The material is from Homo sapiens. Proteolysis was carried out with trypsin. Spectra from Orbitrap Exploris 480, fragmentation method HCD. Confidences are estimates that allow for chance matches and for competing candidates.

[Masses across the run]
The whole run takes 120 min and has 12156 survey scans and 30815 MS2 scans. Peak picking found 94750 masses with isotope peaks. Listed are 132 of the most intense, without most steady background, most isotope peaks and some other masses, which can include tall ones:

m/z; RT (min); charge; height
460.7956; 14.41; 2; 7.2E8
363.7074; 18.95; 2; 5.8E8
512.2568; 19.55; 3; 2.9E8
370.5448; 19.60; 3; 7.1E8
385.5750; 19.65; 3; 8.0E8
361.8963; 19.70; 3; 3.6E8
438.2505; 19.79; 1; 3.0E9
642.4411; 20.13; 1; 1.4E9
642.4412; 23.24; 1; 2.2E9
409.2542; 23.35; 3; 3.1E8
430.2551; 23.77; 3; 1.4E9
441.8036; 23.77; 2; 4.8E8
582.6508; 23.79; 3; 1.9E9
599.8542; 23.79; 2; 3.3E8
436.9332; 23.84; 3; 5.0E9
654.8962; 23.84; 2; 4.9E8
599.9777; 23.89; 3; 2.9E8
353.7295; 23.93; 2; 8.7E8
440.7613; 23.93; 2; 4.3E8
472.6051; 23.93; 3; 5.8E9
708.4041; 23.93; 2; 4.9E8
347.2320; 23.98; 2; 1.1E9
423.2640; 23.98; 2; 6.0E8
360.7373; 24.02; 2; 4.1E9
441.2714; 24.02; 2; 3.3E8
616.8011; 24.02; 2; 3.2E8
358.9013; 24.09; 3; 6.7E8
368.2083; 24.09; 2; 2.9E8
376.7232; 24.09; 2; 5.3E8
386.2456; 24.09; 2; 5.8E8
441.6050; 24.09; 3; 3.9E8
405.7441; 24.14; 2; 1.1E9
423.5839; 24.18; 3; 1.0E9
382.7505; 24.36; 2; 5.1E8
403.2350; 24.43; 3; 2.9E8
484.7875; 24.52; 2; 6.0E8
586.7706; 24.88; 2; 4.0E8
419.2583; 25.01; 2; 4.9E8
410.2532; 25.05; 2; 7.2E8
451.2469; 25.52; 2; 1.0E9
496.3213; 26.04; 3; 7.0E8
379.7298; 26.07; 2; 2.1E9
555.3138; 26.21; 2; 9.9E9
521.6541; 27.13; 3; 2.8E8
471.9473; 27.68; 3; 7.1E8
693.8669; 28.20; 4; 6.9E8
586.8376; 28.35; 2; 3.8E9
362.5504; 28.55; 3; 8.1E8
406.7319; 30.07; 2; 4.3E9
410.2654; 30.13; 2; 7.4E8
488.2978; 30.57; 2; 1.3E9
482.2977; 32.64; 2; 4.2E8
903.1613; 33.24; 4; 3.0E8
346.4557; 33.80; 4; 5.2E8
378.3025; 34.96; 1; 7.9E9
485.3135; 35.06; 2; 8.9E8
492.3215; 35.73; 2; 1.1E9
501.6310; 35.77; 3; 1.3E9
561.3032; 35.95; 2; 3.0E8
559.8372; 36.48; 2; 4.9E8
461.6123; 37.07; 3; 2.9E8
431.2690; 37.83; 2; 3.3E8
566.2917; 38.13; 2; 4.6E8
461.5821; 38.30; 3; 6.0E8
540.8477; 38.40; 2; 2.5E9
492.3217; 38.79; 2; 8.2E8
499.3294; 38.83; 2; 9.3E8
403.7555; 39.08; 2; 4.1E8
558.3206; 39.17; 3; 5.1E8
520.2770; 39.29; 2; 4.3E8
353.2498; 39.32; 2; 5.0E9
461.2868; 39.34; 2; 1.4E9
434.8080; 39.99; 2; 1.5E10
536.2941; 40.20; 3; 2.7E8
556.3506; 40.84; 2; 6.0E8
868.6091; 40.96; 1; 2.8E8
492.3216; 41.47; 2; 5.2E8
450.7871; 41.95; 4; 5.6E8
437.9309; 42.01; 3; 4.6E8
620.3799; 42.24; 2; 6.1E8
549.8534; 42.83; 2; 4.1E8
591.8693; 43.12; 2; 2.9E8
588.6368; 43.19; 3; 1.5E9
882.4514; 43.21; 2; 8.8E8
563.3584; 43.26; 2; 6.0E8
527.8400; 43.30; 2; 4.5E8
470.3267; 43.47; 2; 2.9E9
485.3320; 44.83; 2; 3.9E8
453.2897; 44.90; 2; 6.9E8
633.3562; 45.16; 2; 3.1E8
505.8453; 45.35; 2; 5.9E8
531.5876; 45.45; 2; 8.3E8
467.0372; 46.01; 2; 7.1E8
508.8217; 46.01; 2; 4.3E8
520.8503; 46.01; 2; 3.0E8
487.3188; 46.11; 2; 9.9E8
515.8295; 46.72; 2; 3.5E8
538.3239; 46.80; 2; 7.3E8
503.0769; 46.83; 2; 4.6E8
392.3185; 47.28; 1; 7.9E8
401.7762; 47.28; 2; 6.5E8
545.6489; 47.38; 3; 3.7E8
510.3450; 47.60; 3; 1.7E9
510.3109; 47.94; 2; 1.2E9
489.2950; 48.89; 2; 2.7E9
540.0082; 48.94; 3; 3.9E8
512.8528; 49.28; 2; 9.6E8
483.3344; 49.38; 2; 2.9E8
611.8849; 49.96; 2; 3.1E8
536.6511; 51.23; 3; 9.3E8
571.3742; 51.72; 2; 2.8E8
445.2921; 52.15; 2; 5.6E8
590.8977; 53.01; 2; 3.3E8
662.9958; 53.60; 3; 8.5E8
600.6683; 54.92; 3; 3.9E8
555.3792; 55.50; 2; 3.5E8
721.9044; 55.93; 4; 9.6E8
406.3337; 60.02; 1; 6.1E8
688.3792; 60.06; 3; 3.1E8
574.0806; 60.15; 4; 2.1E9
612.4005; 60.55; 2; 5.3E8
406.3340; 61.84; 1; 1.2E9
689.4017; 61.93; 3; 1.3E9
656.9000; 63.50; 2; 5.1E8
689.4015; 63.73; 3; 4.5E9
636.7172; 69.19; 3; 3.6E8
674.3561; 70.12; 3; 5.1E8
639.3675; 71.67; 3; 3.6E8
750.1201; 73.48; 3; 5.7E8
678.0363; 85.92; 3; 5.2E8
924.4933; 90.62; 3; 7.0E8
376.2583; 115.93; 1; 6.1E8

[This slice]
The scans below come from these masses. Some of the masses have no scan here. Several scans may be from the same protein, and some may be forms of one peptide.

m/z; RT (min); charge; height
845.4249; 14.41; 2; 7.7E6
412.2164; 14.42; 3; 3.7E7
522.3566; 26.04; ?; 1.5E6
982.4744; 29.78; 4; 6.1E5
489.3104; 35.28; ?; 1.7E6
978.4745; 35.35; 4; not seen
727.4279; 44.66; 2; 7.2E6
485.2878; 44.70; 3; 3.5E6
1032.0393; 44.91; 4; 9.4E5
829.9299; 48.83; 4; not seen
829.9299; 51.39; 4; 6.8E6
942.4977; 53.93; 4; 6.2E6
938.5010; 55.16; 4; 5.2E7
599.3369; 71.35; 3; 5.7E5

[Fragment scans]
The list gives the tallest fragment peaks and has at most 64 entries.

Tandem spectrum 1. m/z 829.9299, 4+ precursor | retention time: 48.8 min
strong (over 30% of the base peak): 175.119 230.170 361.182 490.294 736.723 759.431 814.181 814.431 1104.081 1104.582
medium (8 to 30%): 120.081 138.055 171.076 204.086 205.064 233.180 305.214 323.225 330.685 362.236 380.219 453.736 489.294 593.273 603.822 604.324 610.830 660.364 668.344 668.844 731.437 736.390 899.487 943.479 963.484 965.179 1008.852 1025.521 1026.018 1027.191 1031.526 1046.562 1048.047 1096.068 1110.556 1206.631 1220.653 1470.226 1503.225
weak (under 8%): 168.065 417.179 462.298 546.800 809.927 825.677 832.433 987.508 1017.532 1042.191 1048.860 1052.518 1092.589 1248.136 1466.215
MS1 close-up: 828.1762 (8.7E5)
ID: (+304.21)-GQP(+15.99)GVM(+15.99)GFP(+15.99)GP(+15.99)K(+304.21)GNDGAP(+15.99)GK(+304.21)NGER
Confidence in the match: 40%
Protein: Collagen alpha-1(III) chain (COL3A1, P02461), if the peptide is right
Matched peaks:
490.294  b_2
361.182  y_3
1104.582  y_16(2+) iso1
736.723  y_16(3+) iso1
759.431  b_5
1104.081  y_16(2+)
175.119  y_1
660.364  b_4
120.081  F immonium
736.390  y_16(3+)
731.437  a_5
305.214  whole tag
1046.562  b_8-CH4SO
362.236  b_1
1110.556  b_8
899.487  b_7-CH4SO
963.484  b_7
462.298  a_2
417.179  internal P(+15.99)GVM(+15.99)
825.677  parent-NH3(4+)

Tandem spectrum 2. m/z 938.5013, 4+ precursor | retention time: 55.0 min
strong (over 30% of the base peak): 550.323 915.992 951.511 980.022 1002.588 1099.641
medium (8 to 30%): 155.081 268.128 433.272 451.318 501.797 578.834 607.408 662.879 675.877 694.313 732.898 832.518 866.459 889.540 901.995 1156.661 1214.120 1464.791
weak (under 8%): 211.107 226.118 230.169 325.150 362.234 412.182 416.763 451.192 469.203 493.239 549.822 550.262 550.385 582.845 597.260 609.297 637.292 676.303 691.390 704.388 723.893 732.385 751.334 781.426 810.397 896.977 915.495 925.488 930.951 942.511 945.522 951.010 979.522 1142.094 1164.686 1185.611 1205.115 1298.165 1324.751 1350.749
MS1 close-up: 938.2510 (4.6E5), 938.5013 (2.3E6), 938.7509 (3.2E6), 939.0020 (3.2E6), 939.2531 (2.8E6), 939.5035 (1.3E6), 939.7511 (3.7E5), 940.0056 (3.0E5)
ID: (+304.21)-GAP(+15.99)GEK(+304.21)GEGGPP(+15.99)GVAGPP(+15.99)GGSGPAGPP(+15.99)GPQGVK(+304.21)
Confidence in the match: 65%
Protein: Collagen alpha-1(III) chain (COL3A1, P02461), if the peptide is right
Matched peaks:
550.323  y_8(2+)
980.022  b_16(2+)
951.511  b_15(2+)
1002.588  y_7
915.992  b_14(2+)
1099.641  y_8
732.898  b_10(2+)
451.318  y_1
866.459  b_13(2+)
607.408  y_3
832.518  y_5
578.834  y_9(2+)
889.540  y_6
501.797  y_7(2+)
433.272  b_2
1464.791  b_10
1156.661  y_9
268.128  internal GPP(+15.99)
1214.120  b_22(2+)
675.877  b_8(2+)
662.879  y_11(2+)
155.081  internal GP
325.150  internal GGPP(+15.99)
416.763  y_5(2+)
704.388  b_9(2+)
896.977  y_17(2+)
226.118  internal PQ
691.390  y_12(2+)
550.385  y_2
469.203  internal PP(+15.99)GGSG
732.385  b_5
781.426  b_11(2+)
582.845  b_6(2+)
942.511  b_15-H2O(2+)
1350.749  b_8
550.262  internal PP(+15.99)GPQG
493.239  internal PP(+15.99)GPQ
1185.611  b_21(2+)
362.234  b_1
1298.165  b_24(2+)
1205.115  b_22-H2O(2+)
1164.686  b_6
723.893  b_10-H2O(2+)
412.182  internal PP(+15.99)GGS
1142.094  b_20(2+)
925.488  y_18(2+)
211.107  internal PP(+15.99)
1324.751  y_11

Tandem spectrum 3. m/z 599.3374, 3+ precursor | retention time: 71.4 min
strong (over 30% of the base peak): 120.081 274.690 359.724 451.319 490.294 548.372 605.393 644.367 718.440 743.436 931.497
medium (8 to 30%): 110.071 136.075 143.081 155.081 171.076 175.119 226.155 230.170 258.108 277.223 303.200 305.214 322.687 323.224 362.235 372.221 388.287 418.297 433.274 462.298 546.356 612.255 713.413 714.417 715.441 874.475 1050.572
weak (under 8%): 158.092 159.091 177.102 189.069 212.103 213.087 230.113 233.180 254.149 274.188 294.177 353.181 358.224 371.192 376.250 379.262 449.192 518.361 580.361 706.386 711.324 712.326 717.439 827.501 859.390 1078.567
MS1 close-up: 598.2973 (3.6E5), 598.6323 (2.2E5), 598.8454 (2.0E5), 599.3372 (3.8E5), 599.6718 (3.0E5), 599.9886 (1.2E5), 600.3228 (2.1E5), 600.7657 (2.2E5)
ID: (+304.21)-GQPGVMGFP(+15.99)GPK(+304.21)
Confidence in the match: 99%
Protein: Collagen alpha-1(III) chain (COL3A1, P02461) (or a close relative)
Matched peaks:
120.081  F immonium
718.440  y_4
490.294  b_2
644.367  b_4
274.690  y_2(2+)
743.436  b_5
451.319  y_1
548.372  y_2
359.724  y_4(2+)
605.393  y_3
931.497  b_7
305.214  whole tag
171.076  internal P(+15.99)G
715.441  a_5
143.081  internal P(+15.99)G-CO
874.475  b_6
155.081  internal PG
462.298  a_2
303.200  y_3(2+)
1050.572  a_8
362.235  b_1
1078.567  b_8
189.069  internal MG
254.149  internal PGV

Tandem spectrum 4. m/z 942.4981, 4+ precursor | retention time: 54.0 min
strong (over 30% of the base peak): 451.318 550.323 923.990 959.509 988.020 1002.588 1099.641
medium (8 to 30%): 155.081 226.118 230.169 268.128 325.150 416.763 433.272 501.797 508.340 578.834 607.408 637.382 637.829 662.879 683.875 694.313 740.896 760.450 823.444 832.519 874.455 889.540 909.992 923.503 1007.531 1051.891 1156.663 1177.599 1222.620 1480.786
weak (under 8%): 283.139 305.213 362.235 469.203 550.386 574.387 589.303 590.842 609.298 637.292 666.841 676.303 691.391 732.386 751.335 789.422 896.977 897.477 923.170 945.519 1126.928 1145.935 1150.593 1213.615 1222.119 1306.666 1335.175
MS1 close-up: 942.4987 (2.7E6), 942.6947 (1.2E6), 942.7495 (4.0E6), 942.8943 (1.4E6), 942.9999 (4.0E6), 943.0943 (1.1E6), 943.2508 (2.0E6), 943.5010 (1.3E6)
ID: (+304.21)-GAP(+15.99)GEK(+304.21)GEGGP(+15.99)P(+15.99)GVAGPP(+15.99)GGSGPAGPP(+15.99)GPQGVK(+304.21)
Confidence in the match: 70%
Protein: Collagen alpha-1(III) chain (COL3A1, P02461), if the peptide is right
Matched peaks:
550.323  y_8(2+)
988.020  b_16(2+)
1002.588  y_7
959.509  b_15(2+)
1099.641  y_8
451.318  y_1
923.990  b_14(2+)
607.408  y_3
832.519  y_5
874.455  b_13(2+)
578.834  y_9(2+)
889.540  y_6
268.128  internal GPP(+15.99)
501.797  y_7(2+)
433.272  b_2
155.081  internal GP
1156.663  y_9
325.150  internal GPP(+15.99)G
226.118  internal PQ
662.879  y_11(2+)
416.763  y_5(2+)
897.477  y_17(2+) iso1
732.386  b_5
550.386  y_2
469.203  internal PP(+15.99)GGSG
691.391  y_12(2+)
789.422  b_11(2+)
362.235  b_1
305.213  whole tag
896.977  y_17(2+)
1213.615  b_22-NH3(2+)
1222.119  b_22(2+)
283.139  internal GPQ

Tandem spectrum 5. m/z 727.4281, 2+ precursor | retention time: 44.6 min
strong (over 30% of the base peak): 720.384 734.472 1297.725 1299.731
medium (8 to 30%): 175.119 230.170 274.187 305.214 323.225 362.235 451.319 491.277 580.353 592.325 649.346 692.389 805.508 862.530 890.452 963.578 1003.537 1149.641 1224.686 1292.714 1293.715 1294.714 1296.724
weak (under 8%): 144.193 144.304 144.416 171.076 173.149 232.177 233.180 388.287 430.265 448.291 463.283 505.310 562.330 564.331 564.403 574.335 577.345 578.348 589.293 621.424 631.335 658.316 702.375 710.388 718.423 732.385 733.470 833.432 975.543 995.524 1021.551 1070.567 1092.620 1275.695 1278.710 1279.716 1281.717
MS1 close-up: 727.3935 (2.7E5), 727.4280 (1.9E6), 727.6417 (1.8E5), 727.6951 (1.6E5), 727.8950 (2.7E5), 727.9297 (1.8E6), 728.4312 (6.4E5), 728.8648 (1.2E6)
ID: (+304.21)-GETGAP(+15.99)GLK(+304.21)
Confidence in the match: 90%
Protein: Collagen alpha-1(III) chain (COL3A1, P02461)
Matched peaks:
734.472  y_4
720.384  b_5
451.319  y_1
649.346  b_4
692.389  a_5
1003.537  b_8
305.214  whole tag
491.277  b_2
862.530  y_6
963.578  y_7
592.325  b_3
805.508  y_5
890.452  b_7
362.235  b_1
975.543  a_8
718.423  parent-H2O(2+)
564.403  y_2
621.424  y_3
463.283  a_2
171.076  internal P(+15.99)G
1092.620  y_8
833.432  b_6
564.331  a_3
631.335  b_4-H2O
702.375  b_5-H2O

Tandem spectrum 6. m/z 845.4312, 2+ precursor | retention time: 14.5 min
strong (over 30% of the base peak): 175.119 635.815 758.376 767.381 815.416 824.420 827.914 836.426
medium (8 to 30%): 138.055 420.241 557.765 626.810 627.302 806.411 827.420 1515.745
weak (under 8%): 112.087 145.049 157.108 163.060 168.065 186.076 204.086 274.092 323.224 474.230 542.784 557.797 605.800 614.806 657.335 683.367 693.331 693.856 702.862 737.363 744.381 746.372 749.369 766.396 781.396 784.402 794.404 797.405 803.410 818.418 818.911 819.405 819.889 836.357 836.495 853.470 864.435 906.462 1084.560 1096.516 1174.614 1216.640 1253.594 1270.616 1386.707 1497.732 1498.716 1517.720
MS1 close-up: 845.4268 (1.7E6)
ID: (+304.21)-DGESGRPGRP(+15.99)GER
Confidence in the match: 70%
Protein: Collagen alpha-1(III) chain (COL3A1, P02461), if the peptide is right
Matched peaks:
836.426  parent-H2O(2+)
767.381  y_7-NH3
758.376  b_12(2+)
635.815  y_12(2+)
175.119  y_1
627.302  y_12-NH3(2+)
626.810  y_12-H2O(2+)
420.241  b_1
1515.745  b_12
784.402  y_7
906.462  b_6
749.369  b_12-H2O(2+)
693.856  b_11(2+)
474.230  y_4
1497.732  b_12-H2O
1386.707  b_11
1498.716  b_12-NH3
542.784  y_10(2+)
157.108  y_1-H2O
1270.616  y_12
1216.640  b_9
766.396  y_7-H2O
1253.594  y_12-NH3
1084.560  y_10
693.331  b_4
112.087  R-NH3 immonium

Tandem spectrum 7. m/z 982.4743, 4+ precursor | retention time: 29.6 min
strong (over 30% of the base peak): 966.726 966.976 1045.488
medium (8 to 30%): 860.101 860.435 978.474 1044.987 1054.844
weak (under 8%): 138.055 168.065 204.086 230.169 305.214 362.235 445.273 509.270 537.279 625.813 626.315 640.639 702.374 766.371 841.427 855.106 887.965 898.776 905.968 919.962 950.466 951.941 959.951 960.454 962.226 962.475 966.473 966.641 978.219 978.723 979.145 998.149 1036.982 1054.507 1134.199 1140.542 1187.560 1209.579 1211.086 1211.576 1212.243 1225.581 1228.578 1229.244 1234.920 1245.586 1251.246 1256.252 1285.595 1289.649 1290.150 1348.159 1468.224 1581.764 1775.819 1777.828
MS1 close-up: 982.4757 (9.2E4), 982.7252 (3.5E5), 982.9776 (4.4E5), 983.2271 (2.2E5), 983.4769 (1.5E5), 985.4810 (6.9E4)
ID: (+304.21)-GM(+15.99)P(+15.99)GSPGGP(+15.99)GSDGK(+304.21)P(+15.99)GPP(+15.99)GSQGESGRP(+15.99)GP(+15.99)PGPSGPR
Confidence in the match: 15%
Other contenders: (+304.21)-GM(+15.99)P(+15.99)GSPGGP(+15.99)GSDGK(+304.21)P(+15.99)GP(+15.99)PGSQGESGRP(+15.99)GPP(+15.99)GPSGPR (15%)
Protein: Collagen alpha-1(III) chain (COL3A1, P02461), if the peptide is right
Matched peaks, assuming the first:
1045.488  y_22(2+) iso1
860.435  y_24(3+) iso1
1044.987  y_22(2+)
1054.844  y_31(3+) iso1
860.101  y_24(3+)
978.474  parent-NH3(4+) iso1
960.454  y_20(2+) iso1
509.270  b_2
702.374  b_5-CH4SO
766.371  b_5
919.962  b_14(2+)
950.466  y_10
1285.595  b_12-CH4SO
626.315  y_13(2+) iso1
1054.507  y_31(3+)
966.473  parent-CH4SO(4+)
959.951  y_20(2+)
625.813  y_13(2+)
445.273  b_2-CH4SO
978.723  parent-NH3(4+) iso2
978.219  parent-NH3(4+)
305.214  whole tag
362.235  b_1
1289.649  y_24(2+)

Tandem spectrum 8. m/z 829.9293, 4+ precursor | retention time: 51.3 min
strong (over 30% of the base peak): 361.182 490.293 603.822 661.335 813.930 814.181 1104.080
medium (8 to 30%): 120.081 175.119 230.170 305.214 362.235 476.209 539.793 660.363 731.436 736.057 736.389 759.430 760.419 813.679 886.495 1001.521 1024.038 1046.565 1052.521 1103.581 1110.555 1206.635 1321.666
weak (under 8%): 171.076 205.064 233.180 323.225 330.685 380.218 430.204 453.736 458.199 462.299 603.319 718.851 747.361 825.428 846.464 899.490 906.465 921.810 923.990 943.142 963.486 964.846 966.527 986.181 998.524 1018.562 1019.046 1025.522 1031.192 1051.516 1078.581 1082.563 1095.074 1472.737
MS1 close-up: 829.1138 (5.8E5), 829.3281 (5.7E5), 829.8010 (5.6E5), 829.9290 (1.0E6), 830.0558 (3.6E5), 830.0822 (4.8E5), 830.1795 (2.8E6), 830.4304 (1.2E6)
ID: (+304.21)-GQP(+15.99)GVM(+15.99)GFP(+15.99)GP(+15.99)K(+304.21)GNDGAP(+15.99)GK(+304.21)NGER
Confidence in the match: 40%
Protein: Collagen alpha-1(III) chain (COL3A1, P02461), if the peptide is right
Matched peaks:
361.182  y_3
813.930  parent-CH4SO(4+)
814.181  parent-CH4SO(4+) iso1
490.293  b_2
1104.080  y_16(2+)
736.389  y_16(3+)
759.430  b_5
175.119  y_1
120.081  F immonium
660.363  b_4
731.436  a_5
1110.555  b_8
305.214  whole tag
362.235  b_1
963.486  b_7
986.181  b_21(3+)
899.490  b_7-CH4SO
462.299  a_2
458.199  y_4-NH3
1019.046  y_14(2+)
1095.074  y_16-H2O(2+)
1082.563  a_8
943.142  y_22(3+)
906.465  b_6
825.428  parent-H2O(4+)

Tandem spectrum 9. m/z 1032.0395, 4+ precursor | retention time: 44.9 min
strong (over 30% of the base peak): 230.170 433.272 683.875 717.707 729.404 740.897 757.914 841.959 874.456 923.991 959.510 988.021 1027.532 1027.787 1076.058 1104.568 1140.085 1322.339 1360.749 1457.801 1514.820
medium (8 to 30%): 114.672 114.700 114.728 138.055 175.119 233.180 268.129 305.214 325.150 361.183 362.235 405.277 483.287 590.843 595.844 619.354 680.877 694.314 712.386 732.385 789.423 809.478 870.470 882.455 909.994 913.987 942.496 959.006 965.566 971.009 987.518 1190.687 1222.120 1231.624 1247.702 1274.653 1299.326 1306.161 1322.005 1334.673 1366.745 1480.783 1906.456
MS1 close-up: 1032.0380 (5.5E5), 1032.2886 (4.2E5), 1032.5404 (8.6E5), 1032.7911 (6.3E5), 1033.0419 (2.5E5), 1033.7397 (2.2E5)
ID: unassigned

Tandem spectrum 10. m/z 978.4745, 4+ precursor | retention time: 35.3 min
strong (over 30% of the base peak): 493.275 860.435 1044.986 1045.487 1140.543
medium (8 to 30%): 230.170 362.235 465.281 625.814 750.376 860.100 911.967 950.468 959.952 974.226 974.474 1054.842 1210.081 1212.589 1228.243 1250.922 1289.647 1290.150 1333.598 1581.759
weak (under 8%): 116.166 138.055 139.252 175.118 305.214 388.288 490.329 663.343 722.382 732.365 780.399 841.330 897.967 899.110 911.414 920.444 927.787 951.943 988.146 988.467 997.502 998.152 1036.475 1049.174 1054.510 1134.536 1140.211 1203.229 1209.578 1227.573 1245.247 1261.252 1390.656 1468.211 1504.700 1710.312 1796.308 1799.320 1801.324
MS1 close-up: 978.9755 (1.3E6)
ID: (+304.21)-GMP(+15.99)GSP(+15.99)GGPGSDGK(+304.21)P(+15.99)GPP(+15.99)GSQGESGRP(+15.99)GPP(+15.99)GPSGPR
Confidence in the match: 35%
Protein: Collagen alpha-1(III) chain (COL3A1, P02461), if the peptide is right
Matched peaks:
1045.487  y_22(2+) iso1
1044.986  y_22(2+)
860.435  y_24(3+) iso1
493.275  b_2
911.967  b_14(2+)
750.376  b_5
1290.150  y_24(2+) iso1
860.100  y_24(3+)
974.474  parent-NH3(4+) iso1
974.226  parent-NH3(4+)
950.468  y_10
1333.598  b_12
362.235  b_1
625.814  y_13(2+)
1289.647  y_24(2+)
959.952  y_20(2+)
465.281  a_2
1036.475  y_22-NH3(2+)
1140.211  y_34(3+)
988.467  y_21(2+)
305.214  whole tag
1054.510  y_31(3+)
663.343  b_4
920.444  b_7
722.382  a_5
732.365  b_5-H2O
490.329  internal GK(+304.21)
780.399  y_8
175.118  y_1

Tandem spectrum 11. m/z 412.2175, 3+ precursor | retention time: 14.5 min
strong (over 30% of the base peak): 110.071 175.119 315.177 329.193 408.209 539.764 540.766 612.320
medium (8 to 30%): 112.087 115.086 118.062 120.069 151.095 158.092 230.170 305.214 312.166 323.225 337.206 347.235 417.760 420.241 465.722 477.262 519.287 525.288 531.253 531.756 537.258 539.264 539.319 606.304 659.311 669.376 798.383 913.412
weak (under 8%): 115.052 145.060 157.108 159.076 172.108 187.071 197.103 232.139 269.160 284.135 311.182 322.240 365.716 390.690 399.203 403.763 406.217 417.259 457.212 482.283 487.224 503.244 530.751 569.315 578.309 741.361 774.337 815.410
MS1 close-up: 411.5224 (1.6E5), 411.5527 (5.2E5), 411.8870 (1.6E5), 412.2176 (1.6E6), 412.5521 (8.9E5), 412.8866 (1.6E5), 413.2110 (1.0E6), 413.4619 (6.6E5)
ID: (+304.21)-DGESGRPGR
Confidence in the match: 99%
Protein: Collagen alpha-1(III) chain (COL3A1, P02461)
Matched peaks:
408.209  y_8(2+)
329.193  y_3
175.119  y_1
315.177  y_6(2+)
612.320  y_6-NH3
477.262  b_2
606.304  b_3
420.241  b_1
798.383  y_8-NH3
112.087  R-NH3 immonium
525.288  y_5-NH3
305.214  whole tag
158.092  y_1-NH3
312.166  y_3-NH3
741.361  y_7-NH3
406.217  parent-H2O(3+)
157.108  y_1-H2O
311.182  y_3-H2O
145.060  internal SG
159.076  internal GE-CO
232.139  y_2
815.410  y_8
187.071  internal GE
399.203  y_8-H2O(2+)
578.309  a_3

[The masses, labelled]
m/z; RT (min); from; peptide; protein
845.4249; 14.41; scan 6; (+304.21)-DGESGRPGRP(+15.99)GER (uncertain); COL3A1, if the peptide is right
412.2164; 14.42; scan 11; (+304.21)-DGESGRPGR; COL3A1
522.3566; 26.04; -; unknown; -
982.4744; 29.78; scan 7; (+304.21)-GM(+15.99)P(+15.99)GSPGGP(+15.99)GSDGK(+304.21)P(+15.99)GPP(+15.99)GSQGESGRP(+15.99)GP(+15.99)PGPSGPR (only a guess); COL3A1, if the peptide is right
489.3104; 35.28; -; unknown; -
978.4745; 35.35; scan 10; (+304.21)-GMP(+15.99)GSP(+15.99)GGPGSDGK(+304.21)P(+15.99)GPP(+15.99)GSQGESGRP(+15.99)GPP(+15.99)GPSGPR (only a guess); COL3A1, if the peptide is right
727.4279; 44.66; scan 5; (+304.21)-GETGAP(+15.99)GLK(+304.21); COL3A1
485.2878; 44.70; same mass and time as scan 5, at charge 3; (+304.21)-GETGAP(+15.99)GLK(+304.21); COL3A1
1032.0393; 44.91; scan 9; unknown; -
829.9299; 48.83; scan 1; (+304.21)-GQP(+15.99)GVM(+15.99)GFP(+15.99)GP(+15.99)K(+304.21)GNDGAP(+15.99)GK(+304.21)NGER (only a guess); COL3A1, if the peptide is right
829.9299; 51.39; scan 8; (+304.21)-GQP(+15.99)GVM(+15.99)GFP(+15.99)GP(+15.99)K(+304.21)GNDGAP(+15.99)GK(+304.21)NGER (only a guess); COL3A1, if the peptide is right
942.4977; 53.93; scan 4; (+304.21)-GAP(+15.99)GEK(+304.21)GEGGP(+15.99)P(+15.99)GVAGPP(+15.99)GGSGPAGPP(+15.99)GPQGVK(+304.21) (uncertain); COL3A1, if the peptide is right
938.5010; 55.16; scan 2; (+304.21)-GAP(+15.99)GEK(+304.21)GEGGPP(+15.99)GVAGPP(+15.99)GGSGPAGPP(+15.99)GPQGVK(+304.21) (uncertain); COL3A1, if the peptide is right
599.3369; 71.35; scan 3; (+304.21)-GQPGVMGFP(+15.99)GPK(+304.21); COL3A1 (or a close relative)

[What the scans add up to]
- Scans 3, 5 and 11: 3 peptides of Collagen alpha-1(III) chain (COL3A1, P02461). These scans cover residues 230-238, 276-284 and 573-584 of its 1466 residues. 1 of the peptides could also come from a close relative. Scans 1, 2, 4, 6, 7, 8 and 10 may belong here too.